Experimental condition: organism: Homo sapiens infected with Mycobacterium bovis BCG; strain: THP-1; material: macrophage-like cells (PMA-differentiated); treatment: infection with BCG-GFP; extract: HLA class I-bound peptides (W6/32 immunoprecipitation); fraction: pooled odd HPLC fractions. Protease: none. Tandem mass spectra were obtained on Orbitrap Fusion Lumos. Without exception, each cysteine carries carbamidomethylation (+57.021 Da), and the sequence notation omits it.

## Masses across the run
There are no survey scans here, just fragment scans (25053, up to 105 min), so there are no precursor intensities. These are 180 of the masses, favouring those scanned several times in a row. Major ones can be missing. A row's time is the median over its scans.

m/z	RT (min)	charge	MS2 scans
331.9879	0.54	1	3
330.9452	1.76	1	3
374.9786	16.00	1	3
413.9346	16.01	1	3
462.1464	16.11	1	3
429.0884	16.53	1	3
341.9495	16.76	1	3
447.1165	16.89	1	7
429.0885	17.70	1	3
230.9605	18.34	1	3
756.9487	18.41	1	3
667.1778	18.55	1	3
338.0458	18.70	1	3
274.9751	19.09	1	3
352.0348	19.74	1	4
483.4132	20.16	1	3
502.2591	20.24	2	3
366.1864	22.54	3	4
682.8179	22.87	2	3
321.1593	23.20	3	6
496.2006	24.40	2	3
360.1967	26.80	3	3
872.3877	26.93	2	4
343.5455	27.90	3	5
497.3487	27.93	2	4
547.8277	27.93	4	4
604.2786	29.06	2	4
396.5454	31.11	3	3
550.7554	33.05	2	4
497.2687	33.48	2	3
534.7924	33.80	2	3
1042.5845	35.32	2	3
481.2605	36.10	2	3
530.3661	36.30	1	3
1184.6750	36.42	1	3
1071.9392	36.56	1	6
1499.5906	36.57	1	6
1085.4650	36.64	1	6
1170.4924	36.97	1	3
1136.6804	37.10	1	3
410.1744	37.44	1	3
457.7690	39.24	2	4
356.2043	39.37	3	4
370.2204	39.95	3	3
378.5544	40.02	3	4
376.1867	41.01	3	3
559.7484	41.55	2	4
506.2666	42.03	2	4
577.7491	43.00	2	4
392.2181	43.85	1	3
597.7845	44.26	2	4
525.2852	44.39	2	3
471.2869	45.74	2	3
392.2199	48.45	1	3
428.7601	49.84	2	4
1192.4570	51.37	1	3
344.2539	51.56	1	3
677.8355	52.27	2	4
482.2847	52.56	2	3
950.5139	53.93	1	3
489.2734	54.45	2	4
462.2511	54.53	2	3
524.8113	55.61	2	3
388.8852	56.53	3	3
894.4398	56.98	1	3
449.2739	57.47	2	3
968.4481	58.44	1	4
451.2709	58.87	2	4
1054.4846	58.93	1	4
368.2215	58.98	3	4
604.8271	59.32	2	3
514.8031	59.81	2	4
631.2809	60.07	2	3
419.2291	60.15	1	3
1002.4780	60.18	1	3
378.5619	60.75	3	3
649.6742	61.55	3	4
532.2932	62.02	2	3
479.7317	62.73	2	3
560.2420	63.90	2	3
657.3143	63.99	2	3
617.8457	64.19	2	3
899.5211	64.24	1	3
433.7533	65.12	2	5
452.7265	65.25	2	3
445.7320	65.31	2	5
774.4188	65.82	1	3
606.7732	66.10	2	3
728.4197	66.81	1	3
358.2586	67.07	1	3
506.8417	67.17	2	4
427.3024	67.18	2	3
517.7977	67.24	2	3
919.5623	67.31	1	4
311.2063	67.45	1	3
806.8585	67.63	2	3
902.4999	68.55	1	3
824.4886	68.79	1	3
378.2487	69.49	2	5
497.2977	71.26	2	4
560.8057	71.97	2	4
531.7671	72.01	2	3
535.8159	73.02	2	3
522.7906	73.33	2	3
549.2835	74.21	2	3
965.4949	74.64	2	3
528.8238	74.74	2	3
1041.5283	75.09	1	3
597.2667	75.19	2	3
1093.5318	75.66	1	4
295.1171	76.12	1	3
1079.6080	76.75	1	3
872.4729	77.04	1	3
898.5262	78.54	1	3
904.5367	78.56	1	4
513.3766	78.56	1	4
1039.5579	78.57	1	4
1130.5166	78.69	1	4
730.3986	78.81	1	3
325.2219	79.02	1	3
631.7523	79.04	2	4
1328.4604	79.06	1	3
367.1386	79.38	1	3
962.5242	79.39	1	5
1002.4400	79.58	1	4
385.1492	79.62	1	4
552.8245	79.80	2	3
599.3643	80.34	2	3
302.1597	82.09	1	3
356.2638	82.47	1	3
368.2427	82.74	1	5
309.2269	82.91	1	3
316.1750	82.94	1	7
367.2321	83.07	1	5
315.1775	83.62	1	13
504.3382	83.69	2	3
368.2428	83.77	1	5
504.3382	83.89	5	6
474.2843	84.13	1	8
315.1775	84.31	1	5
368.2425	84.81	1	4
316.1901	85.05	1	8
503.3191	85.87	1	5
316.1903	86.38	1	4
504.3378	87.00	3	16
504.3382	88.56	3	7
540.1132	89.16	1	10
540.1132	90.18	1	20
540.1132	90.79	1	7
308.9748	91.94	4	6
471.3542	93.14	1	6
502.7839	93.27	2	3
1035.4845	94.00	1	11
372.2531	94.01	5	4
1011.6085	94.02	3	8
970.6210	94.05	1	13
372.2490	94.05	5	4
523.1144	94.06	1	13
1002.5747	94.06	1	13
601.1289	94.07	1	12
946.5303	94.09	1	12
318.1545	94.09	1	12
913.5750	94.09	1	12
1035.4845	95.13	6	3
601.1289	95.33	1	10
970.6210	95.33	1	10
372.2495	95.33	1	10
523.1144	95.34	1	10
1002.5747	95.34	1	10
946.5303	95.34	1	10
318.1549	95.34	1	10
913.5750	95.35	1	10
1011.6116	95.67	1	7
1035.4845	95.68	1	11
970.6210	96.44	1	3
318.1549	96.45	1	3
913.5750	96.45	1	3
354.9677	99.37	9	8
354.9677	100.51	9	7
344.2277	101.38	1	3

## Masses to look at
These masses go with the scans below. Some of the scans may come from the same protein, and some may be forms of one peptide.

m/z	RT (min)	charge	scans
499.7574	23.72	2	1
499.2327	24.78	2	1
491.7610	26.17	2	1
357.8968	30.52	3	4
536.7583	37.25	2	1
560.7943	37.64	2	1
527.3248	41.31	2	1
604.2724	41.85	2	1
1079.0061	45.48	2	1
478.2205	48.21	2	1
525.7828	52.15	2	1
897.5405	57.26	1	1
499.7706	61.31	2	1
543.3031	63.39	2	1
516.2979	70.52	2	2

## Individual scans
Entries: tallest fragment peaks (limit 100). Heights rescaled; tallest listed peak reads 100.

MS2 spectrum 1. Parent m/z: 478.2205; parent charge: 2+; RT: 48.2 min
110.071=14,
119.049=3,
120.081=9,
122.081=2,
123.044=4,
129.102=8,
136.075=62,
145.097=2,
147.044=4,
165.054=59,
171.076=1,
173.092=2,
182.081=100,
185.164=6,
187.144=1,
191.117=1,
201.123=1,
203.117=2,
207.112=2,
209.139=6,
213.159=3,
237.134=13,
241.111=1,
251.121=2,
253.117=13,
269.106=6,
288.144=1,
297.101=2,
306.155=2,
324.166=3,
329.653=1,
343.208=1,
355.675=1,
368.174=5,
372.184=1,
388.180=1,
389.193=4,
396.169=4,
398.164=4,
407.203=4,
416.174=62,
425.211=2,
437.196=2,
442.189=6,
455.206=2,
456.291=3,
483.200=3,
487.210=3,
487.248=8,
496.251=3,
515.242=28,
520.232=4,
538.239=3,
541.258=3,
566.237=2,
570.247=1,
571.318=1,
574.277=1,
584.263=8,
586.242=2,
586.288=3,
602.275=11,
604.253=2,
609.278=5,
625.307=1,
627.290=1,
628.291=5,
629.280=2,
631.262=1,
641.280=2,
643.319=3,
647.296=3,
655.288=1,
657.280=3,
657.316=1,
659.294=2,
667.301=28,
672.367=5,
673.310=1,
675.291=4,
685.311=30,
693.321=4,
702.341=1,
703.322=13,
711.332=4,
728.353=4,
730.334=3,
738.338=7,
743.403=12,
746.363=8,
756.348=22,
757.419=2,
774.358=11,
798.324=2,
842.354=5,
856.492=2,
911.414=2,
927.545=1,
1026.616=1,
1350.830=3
Potential peptides:
1) FMHVSTAY (0.98)
Annotation: 182.081: y1; 253.117: y2; 416.174: b3; 515.242: b4; 602.275: b5; 703.322: b6; 774.358: b7; 398.164: b3-H2O; 584.263: b5-H2O; 685.311: b6-H2O; 756.348: b7-H2O; 251.121: a2; 388.180: a3; 487.248: a4; 574.277: a5; 746.363: a7; 145.097: internal TA-CO; 173.092: internal TA; 209.139: internal HV-CO; 237.134: internal HV; 241.111: internal MH-CO; 269.106: internal MH; 306.155: internal HVS-H2O; 324.166: internal HVS; 368.174: internal MHV; 425.211: internal HVST; 455.206: internal MHVS; 110.071: imm(H); 120.081: imm(F); 136.075: imm(Y)

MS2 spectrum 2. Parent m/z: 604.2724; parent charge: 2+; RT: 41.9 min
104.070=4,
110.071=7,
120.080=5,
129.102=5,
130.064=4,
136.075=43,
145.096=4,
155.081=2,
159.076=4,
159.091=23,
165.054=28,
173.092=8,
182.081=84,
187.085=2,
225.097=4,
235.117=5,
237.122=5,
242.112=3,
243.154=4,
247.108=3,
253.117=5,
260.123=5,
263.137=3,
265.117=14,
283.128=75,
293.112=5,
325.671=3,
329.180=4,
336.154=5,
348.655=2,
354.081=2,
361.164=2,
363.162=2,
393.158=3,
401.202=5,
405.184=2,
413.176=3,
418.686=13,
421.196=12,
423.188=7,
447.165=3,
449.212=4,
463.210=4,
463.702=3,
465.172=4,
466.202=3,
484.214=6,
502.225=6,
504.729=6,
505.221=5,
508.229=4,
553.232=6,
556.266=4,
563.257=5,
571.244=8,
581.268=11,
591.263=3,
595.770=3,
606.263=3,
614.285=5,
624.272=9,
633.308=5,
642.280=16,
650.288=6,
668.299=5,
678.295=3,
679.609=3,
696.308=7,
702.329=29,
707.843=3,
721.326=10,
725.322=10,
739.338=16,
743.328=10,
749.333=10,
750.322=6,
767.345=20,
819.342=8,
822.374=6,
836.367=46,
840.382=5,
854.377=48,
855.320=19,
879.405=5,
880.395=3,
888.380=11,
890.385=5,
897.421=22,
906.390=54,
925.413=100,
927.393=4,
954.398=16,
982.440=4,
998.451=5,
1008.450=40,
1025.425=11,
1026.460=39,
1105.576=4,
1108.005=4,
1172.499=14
Potential peptides:
1) WPHSTSASATY (0.99)
Annotation: 182.081: y1; 283.128: y2; 421.196: b3; 508.229: b4; 696.308: b6; 348.655: b6++; 767.345: b7; 854.377: b8; 925.413: b9; 463.210: b9++; 1026.460: b10; 265.117: y2-H2O; 336.154: y3-H2O; 423.188: y4-H2O; 906.390: y9-H2O; 502.225: y10-H2O++; 591.263: b5-H2O; 678.295: b6-H2O; 749.333: b7-H2O; 836.367: b8-H2O; 418.686: b8-H2O++; 1008.450: b10-H2O; 504.729: b10-H2O++; 897.421: a9; 145.096: internal AT-CO; 155.081: internal AT-H2O; 159.076: internal SA; 173.092: internal AT; 225.097: internal HS; 235.117: internal PH; 242.112: internal TSA-H2O; 260.123: internal TSA; 413.176: internal HSTS; 581.268: internal PHSTSA; 110.071: imm(H); 136.075: imm(Y); 159.091: imm(W)

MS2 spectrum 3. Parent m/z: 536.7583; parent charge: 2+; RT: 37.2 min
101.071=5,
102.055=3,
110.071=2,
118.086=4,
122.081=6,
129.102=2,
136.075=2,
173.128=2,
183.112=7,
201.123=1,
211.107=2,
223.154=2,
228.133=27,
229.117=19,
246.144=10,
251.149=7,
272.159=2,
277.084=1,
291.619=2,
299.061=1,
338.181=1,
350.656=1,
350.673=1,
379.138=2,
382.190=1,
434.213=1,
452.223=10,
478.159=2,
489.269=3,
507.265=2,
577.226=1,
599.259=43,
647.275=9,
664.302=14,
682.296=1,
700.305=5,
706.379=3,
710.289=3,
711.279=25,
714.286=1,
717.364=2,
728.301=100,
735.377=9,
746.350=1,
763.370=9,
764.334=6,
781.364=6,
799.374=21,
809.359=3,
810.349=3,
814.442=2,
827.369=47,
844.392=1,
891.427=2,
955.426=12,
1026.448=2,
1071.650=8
Potential peptides:
1) HLSNM[+15.9949]EVQV (0.99)
Annotation: 118.086: y1; 246.144: y2; 251.149: b2; 338.181: b3; 452.223: b4; 599.259: b5; 728.301: b6; 827.369: b7; 955.426: b8; 228.133: y2-H2O; 229.117: y2-NH3; 434.213: b4-H2O; 291.619: b5-NH3++; 664.302: b6-CH4SO; 710.289: b6-H2O; 711.279: b6-NH3; 763.370: b7-CH4SO; 809.359: b7-H2O; 810.349: b7-NH3; 891.427: b8-CH4SO; 223.154: a2; 700.305: a6; 799.374: a7; 173.128: internal LS-CO; 183.112: internal LS-H2O; 201.123: internal LS; 277.084: internal M[+15.9949]E; 478.159: internal SNM[+15.9949]E; 101.071: imm(Q); 102.055: imm(E); 110.071: imm(H)

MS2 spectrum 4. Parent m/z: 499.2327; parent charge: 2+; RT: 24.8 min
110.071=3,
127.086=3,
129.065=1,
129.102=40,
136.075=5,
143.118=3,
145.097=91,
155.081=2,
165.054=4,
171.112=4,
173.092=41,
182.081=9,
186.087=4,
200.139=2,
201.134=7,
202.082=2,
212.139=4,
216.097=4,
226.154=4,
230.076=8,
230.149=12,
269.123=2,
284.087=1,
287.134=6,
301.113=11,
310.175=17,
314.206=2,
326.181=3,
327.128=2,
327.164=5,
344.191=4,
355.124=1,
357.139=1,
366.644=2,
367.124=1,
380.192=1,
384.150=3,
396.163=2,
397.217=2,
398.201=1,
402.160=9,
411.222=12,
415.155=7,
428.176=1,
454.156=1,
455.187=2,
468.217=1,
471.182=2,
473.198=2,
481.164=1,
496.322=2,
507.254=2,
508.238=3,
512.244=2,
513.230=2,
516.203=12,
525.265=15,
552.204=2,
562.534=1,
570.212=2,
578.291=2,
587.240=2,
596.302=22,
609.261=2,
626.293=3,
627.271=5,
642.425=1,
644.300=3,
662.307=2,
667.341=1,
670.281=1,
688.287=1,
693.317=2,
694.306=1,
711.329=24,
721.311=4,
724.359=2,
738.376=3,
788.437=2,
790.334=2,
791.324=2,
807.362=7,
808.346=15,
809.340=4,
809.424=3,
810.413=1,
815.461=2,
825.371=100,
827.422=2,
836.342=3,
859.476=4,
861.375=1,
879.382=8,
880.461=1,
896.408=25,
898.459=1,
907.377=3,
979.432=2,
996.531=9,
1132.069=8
Potential peptides:
1) TANDANTKY (0.99)
Annotation: 182.081: y1; 310.175: y2; 411.222: y3; 525.265: y4; 596.302: y5; 711.329: y6; 825.371: y7; 896.408: y8; 173.092: b2; 287.134: b3; 402.160: b4; 473.198: b5; 587.240: b6; 688.287: b7; 507.254: y4-H2O; 508.238: y4-NH3; 578.291: y5-H2O; 693.317: y6-H2O; 694.306: y6-NH3; 807.362: y7-H2O; 808.346: y7-NH3; 879.382: y8-NH3; 155.081: b2-H2O; 269.123: b3-H2O; 384.150: b4-H2O; 455.187: b5-H2O; 570.212: b6-NH3; 670.281: b7-H2O; 145.097: a2; 186.087: internal AN; 202.082: internal ND-CO; 212.139: internal TK-H2O; 216.097: internal NT; 230.076: internal ND; 230.149: internal TK; 301.113: internal AND; 326.181: internal NTK-H2O; 344.191: internal NTK; 415.155: internal NDAN; 136.075: imm(Y)

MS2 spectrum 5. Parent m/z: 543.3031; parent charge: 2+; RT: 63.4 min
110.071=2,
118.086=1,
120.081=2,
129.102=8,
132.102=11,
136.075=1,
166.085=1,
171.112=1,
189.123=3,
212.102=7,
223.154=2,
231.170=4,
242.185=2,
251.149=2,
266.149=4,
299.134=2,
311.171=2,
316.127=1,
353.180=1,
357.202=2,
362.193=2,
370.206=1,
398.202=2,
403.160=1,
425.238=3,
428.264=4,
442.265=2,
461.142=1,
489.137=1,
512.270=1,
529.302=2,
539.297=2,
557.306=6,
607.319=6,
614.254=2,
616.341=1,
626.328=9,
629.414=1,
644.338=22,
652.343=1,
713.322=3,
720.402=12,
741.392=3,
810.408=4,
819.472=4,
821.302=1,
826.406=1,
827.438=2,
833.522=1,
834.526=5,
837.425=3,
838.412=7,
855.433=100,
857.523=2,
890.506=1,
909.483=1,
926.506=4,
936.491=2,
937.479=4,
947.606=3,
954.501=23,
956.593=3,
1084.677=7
Potential peptides:
1) KLWESPNVL (0.99)
Annotation: 132.102: y1; 231.170: y2; 442.265: y4; 529.302: y5; 242.185: b2; 428.264: b3; 557.306: b4; 644.338: b5; 741.392: b6; 855.433: b7; 954.501: b8; 425.238: y4-NH3; 512.270: y5-NH3; 826.406: y7-H2O; 539.297: b4-H2O; 626.328: b5-H2O; 362.193: b6-H2O++; 837.425: b7-H2O; 838.412: b7-NH3; 936.491: b8-H2O; 937.479: b8-NH3; 616.341: a5; 827.438: a7; 926.506: a8; 212.102: internal PN; 299.134: internal SPN; 311.171: internal PNV; 316.127: internal WE; 398.202: internal SPNV; 403.160: internal WES

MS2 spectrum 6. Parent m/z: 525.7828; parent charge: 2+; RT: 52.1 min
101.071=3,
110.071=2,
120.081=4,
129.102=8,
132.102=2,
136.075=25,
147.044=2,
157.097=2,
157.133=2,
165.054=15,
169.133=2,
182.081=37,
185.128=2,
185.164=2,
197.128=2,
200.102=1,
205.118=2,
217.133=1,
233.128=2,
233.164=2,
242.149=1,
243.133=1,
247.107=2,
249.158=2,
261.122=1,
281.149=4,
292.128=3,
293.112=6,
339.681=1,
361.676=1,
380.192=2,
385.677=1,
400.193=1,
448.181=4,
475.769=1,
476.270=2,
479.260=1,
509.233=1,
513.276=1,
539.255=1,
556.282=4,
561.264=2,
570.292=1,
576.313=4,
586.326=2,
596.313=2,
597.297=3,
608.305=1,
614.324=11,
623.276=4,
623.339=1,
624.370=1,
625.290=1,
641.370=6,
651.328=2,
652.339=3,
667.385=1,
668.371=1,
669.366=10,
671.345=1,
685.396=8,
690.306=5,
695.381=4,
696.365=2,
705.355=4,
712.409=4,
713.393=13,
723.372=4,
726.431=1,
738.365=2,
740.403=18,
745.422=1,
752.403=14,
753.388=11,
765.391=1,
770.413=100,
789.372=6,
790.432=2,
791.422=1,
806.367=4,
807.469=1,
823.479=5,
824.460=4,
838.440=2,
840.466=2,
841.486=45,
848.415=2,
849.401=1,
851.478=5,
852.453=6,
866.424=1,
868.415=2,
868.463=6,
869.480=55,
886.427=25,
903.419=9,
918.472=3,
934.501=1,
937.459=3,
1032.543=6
Potential peptides:
1) QDRLTVGVY (0.99)
Annotation: 182.081: y1; 281.149: y2; 807.469: y7; 400.193: b3; 513.276: b4; 614.324: b5; 713.393: b6; 770.413: b7; 869.480: b8; 596.313: b5-H2O; 597.297: b5-NH3; 695.381: b6-H2O; 696.365: b6-NH3; 752.403: b7-H2O; 753.388: b7-NH3; 851.478: b8-H2O; 852.453: b8-NH3; 101.071: a1; 586.326: a5; 685.396: a6; 841.486: a8; 129.102: internal VG-CO; 157.097: internal VG; 136.075: imm(Y)
Probable co-eluting peptide: YPVEIHEY [z=2] - 261.122: b2; 448.181: y3; 561.264: y4; 690.306: y5; 789.372: y6; 868.415: b7; 886.427: y7

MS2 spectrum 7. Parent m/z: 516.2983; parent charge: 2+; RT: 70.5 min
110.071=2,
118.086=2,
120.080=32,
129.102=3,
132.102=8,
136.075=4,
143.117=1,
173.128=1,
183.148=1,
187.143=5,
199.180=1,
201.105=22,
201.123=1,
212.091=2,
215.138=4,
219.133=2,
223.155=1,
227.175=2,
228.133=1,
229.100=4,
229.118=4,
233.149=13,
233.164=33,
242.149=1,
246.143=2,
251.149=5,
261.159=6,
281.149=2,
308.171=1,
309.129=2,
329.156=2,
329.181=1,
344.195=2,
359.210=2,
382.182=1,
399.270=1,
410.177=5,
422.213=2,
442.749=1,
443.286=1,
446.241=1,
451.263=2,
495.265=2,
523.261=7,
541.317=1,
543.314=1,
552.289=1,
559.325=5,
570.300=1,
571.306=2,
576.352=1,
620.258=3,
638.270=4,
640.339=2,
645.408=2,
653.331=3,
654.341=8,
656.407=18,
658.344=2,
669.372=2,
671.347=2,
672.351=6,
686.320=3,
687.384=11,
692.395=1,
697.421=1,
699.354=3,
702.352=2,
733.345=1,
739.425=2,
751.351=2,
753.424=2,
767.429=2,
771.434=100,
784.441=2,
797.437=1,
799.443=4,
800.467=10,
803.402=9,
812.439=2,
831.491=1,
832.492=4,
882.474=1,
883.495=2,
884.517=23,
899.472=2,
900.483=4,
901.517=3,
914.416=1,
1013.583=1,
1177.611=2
Potential peptides:
1) FLDGRPLTL (0.99)
Annotation: 132.102: y1; 233.149: y2; 443.286: y4; 656.407: y6; 771.434: y7; 884.517: y8; 261.159: b2; 799.443: b7; 900.483: b8; 215.138: y2-H2O; 753.424: y7-H2O; 882.474: b8-H2O; 233.164: a2; 201.123: internal LD-CO; 229.118: internal LD; 329.156: internal DGR; 120.080: imm(F)

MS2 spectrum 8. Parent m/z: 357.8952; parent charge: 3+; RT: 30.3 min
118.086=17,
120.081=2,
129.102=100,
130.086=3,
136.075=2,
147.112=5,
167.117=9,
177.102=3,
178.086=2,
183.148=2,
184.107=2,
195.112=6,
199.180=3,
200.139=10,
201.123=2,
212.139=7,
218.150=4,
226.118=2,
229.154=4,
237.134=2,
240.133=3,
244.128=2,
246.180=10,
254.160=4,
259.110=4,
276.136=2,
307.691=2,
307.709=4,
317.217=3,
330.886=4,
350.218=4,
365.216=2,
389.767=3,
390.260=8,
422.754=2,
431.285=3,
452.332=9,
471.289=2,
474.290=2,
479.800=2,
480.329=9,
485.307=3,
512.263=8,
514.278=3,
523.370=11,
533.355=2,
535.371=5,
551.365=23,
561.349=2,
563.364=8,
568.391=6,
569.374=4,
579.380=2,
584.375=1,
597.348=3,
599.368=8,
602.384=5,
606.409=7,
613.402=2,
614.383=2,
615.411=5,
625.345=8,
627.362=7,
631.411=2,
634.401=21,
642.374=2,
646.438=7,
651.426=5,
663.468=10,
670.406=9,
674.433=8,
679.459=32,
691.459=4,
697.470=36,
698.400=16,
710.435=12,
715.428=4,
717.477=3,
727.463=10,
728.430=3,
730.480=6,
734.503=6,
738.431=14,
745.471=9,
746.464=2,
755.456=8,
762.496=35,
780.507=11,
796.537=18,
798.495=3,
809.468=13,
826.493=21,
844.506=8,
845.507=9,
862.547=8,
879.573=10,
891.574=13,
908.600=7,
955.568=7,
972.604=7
Potential peptides:
1) KM[+15.9949]PRLIAKV (0.99)
Annotation: 118.086: y1; 246.180: y2; 317.217: y3; 796.537: y7; 276.136: b2; 642.374: b5; 755.456: b6; 826.493: b7; 229.154: y2-NH3; 390.260: y7-NH3++; 879.573: y8-CH4SO; 212.139: b2-CH4SO; 259.110: b2-NH3; 512.263: b4-NH3; 625.345: b5-NH3; 691.459: b6-CH4SO; 738.431: b6-NH3; 762.496: b7-CH4SO; 809.468: b7-NH3; 727.463: a6; 798.495: a7

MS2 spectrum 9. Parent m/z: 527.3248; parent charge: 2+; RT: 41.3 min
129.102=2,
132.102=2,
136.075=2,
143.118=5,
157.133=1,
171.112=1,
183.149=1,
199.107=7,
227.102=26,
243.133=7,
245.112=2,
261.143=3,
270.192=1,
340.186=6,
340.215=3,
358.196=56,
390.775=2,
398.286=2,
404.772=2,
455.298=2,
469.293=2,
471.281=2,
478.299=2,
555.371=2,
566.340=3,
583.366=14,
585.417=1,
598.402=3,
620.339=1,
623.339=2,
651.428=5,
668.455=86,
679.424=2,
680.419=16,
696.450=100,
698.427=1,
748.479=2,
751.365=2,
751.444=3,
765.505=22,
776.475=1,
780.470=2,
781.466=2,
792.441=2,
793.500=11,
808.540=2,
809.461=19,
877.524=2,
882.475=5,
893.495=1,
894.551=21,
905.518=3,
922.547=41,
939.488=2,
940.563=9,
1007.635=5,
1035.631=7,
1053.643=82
Potential peptides:
1) RLKGQIPEI (0.99)
Annotation: 132.102: y1; 261.143: y2; 358.196: y3; 471.281: y4; 270.192: b2; 398.286: b3; 583.366: b5; 696.450: b6; 793.500: b7; 922.547: b8; 243.133: y2-H2O; 340.186: y3-H2O; 566.340: b5-NH3; 679.424: b6-NH3; 340.215: b6-NH3++; 776.475: b7-NH3; 905.518: b8-NH3; 555.371: a5; 668.455: a6; 765.505: a7; 894.551: a8; 1053.643: p; 199.107: internal PE-CO; 227.102: internal PE

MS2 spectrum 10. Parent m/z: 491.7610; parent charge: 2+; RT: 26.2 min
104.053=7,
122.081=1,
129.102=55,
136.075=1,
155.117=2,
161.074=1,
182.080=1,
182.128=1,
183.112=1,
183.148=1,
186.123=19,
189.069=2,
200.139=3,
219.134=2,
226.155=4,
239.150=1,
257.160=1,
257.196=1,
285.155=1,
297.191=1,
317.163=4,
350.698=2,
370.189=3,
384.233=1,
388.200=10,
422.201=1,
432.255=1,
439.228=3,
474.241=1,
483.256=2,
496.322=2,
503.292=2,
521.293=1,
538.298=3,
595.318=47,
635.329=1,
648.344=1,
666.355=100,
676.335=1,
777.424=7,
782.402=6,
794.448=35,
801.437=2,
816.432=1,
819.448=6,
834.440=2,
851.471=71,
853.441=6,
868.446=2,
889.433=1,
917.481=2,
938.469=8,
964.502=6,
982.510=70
Potential peptides:
1) MGKAGVRTY (0.99)
Annotation: 182.080: y1; 439.228: y3; 538.298: y4; 595.318: y5; 666.355: y6; 794.448: y7; 851.471: y8; 189.069: b2; 317.163: b3; 388.200: b4; 350.698: b7++; 801.437: b8; 422.201: y3-NH3; 648.344: y6-H2O; 777.424: y7-NH3; 834.440: y8-NH3; 370.189: b4-H2O; 161.074: a2; 982.510: p; 186.123: internal GK; 200.139: internal KA; 257.160: internal GKA; 384.233: internal AGVR; 104.053: imm(M); 136.075: imm(Y)

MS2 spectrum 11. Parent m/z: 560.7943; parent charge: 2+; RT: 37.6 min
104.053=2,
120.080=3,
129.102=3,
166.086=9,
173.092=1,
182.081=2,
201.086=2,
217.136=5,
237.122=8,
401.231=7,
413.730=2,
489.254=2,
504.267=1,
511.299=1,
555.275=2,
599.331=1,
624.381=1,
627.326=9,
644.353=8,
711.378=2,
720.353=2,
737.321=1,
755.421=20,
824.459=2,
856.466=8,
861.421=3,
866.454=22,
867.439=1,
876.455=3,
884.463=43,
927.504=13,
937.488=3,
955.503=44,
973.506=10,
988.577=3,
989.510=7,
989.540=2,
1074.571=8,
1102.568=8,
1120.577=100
Potential peptides:
1) MLRPEKEAF (0.99)
Annotation: 166.086: y1; 237.122: y2; 720.353: y6; 876.455: y7; 989.540: y8; 401.231: b3; 627.326: b5; 755.421: b6; 884.463: b7; 955.503: b8; 866.454: b7-H2O; 867.439: b7-NH3; 937.488: b8-H2O; 217.136: a2; 599.331: a5; 856.466: a7; 927.504: a8; 1120.577: p; 173.092: internal EA-CO; 201.086: internal EA; 511.299: internal RPEK; 555.275: internal PEKEA; 104.053: imm(M); 120.080: imm(F)

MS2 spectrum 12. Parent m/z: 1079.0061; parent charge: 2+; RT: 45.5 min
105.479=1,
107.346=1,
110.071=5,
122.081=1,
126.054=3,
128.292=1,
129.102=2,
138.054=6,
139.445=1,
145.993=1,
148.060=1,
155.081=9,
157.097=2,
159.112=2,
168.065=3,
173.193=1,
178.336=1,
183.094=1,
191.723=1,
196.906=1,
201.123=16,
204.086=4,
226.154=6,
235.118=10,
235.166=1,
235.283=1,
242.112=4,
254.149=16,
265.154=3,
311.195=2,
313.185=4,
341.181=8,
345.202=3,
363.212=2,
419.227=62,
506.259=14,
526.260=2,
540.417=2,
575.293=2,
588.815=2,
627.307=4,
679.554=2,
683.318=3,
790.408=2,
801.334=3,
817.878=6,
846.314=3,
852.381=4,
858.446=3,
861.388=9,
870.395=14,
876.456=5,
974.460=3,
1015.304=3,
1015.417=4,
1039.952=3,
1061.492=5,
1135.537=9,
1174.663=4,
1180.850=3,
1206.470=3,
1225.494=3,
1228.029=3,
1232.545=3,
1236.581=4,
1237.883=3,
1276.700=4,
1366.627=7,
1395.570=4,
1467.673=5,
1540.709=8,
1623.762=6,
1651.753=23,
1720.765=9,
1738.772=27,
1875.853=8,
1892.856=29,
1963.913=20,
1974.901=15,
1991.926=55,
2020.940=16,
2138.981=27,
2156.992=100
Potential peptides:
1) HPKPDTTVSGDTETGQSPGVF (0.99)
Annotation: 265.154: y2; 419.227: y4; 506.259: y5; 235.118: b2; 363.212: b3; 575.293: b5; 876.456: b8; 1135.537: b11; 1236.581: b12; 683.318: b13++; 1651.753: b16; 1738.772: b17; 1892.856: b19; 1991.926: b20; 345.202: b3-H2O; 858.446: b8-H2O; 1720.765: b17-H2O; 861.388: b17-NH3++; 1974.901: b20-NH3; 1623.762: a16; 2156.992: p; 129.102: internal GV-CO; 155.081: internal PG; 157.097: internal GV; 201.123: internal TV; 226.154: internal PK; 242.112: internal SPG; 254.149: internal PGV; 341.181: internal KPD; 110.071: imm(H)

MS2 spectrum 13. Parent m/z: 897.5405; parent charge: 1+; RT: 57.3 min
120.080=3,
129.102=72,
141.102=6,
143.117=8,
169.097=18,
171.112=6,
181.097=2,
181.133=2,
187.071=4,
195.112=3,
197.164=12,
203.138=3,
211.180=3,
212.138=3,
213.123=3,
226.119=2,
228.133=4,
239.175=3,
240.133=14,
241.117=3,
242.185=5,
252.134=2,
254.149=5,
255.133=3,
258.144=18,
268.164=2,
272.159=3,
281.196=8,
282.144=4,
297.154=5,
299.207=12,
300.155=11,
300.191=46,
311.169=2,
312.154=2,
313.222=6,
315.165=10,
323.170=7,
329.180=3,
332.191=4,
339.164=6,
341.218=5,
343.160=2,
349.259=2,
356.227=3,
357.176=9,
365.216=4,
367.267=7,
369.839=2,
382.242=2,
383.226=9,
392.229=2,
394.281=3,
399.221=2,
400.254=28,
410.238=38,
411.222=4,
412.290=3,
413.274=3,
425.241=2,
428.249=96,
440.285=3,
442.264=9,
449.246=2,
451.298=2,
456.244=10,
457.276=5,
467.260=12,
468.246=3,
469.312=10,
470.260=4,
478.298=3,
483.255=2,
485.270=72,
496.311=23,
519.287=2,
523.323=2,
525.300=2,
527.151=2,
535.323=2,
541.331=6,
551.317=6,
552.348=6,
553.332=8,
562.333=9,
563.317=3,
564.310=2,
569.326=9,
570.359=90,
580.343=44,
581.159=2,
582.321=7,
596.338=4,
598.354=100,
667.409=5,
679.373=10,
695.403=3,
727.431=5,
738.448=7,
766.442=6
Potential peptides:
1) GLKEGIPAL (0.90)
Annotation: 203.138: y2; 300.191: y3; 413.274: y4; 727.431: y7; 171.112: b2; 299.207: b3; 428.249: b4; 485.270: b5; 598.354: b6; 695.403: b7; 766.442: b8; 410.238: b4-H2O; 411.222: b4-NH3; 467.260: b5-H2O; 468.246: b5-NH3; 580.343: b6-H2O; 143.117: a2; 400.254: a4; 457.276: a5; 570.359: a6; 667.409: a7; 738.448: a8; 141.102: internal PA-CO; 169.097: internal PA; 187.071: internal EG; 240.133: internal KE-H2O; 242.185: internal LK; 258.144: internal KE; 268.164: internal GIP; 282.144: internal EGI-H2O; 297.154: internal KEG-H2O; 300.155: internal EGI; 315.165: internal KEG

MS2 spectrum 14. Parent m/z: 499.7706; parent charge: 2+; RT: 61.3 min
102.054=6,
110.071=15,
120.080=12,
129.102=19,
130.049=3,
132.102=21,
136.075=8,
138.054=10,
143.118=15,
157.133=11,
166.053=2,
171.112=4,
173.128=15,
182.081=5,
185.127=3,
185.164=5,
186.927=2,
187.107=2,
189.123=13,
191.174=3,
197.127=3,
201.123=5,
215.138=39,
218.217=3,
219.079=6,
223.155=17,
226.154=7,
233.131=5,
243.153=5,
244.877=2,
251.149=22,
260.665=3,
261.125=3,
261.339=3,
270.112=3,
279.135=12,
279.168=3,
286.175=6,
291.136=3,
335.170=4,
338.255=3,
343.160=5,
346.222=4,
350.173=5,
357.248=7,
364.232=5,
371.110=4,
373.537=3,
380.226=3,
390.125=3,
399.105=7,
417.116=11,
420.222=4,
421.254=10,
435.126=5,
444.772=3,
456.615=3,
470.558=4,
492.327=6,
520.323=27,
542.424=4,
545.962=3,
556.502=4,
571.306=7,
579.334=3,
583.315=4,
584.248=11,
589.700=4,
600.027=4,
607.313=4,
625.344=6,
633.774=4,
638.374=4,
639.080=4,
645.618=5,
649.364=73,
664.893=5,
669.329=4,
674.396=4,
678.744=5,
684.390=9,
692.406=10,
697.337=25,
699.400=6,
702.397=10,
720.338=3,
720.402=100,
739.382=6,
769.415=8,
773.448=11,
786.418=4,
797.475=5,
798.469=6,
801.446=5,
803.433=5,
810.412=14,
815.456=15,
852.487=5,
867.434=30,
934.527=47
Potential peptides:
1) HLLGVEAM[+15.9949]L (0.99)
Annotation: 132.102: y1; 279.135: y2; 350.173: y3; 251.149: b2; 364.232: b3; 421.254: b4; 520.323: b5; 260.665: b5++; 649.364: b6; 720.402: b7; 867.434: b8; 215.138: y2-CH4SO; 261.125: y2-H2O; 286.175: y3-CH4SO; 571.306: y6-CH4SO; 684.390: y7-CH4SO; 797.475: y8-CH4SO; 346.222: b3-H2O; 702.397: b7-H2O; 803.433: b8-CH4SO; 223.155: a2; 492.327: a5; 692.406: a7; 102.054: imm(E); 110.071: imm(H)

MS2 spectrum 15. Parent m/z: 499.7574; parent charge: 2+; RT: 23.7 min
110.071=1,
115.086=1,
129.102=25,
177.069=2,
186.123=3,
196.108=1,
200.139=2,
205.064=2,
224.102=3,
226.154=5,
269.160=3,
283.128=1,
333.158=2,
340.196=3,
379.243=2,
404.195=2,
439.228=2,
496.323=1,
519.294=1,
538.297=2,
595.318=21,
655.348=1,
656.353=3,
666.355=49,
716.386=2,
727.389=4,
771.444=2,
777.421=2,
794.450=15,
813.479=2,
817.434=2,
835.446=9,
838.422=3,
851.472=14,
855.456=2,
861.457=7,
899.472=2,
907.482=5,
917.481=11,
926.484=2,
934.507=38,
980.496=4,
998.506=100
Relative to scan 10, the neutral mass is about 15.99 Da heavier. Shared peaks include scan 10's y3, y4, y5, y6, y7 and y8. Shifted by that mass: scan 10's b2 to 205.064, b3 to 333.158, b4 to 404.195, b8 to 817.434.
Potential peptides:
1) M[+15.9949]GKAGVRTY (0.99)
Annotation: 283.128: y2; 439.228: y3; 538.297: y4; 595.318: y5; 666.355: y6; 794.450: y7; 851.472: y8; 205.064: b2; 333.158: b3; 404.195: b4; 716.386: b7; 817.434: b8; 777.421: y7-NH3; 269.160: b3-CH4SO; 340.196: b4-CH4SO; 177.069: a2; 998.506: p

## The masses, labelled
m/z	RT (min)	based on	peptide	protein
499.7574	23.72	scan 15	M[+15.9949]GKAGVRTY	VCAN
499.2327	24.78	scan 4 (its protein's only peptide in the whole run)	TANDANTKY	ARFGAP2 (rests on one peptide)
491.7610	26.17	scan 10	MGKAGVRTY	VCAN
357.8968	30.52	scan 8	KM[+15.9949]PRLIAKV	EIF5
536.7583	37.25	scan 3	HLSNM[+15.9949]EVQV	TPR
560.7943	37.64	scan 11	MLRPEKEAF	GTF3C5
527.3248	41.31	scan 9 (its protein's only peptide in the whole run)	RLKGQIPEI	VBP1 (rests on one peptide)
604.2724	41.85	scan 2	WPHSTSASATY	VCAN
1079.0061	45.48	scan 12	HPKPDTTVSGDTETGQSPGVF	EMILIN2
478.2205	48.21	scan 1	FMHVSTAY	FAR1
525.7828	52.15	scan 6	QDRLTVGVY	GADD45B
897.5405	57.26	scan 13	GLKEGIPAL	EEF2
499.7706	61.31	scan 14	HLLGVEAM[+15.9949]L	RASA4 (or a close relative)
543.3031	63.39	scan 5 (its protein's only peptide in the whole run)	KLWESPNVL	IFT27 (rests on one peptide)
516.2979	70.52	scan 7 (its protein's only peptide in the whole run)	FLDGRPLTL	ATG10 (rests on one peptide)

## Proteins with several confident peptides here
- Scans 2, 10 and 15: 2 peptides of Versican core protein (VCAN, P13611, Homo sapiens). These scans cover residues 222-230 and 2974-2984 of its 3396 residues.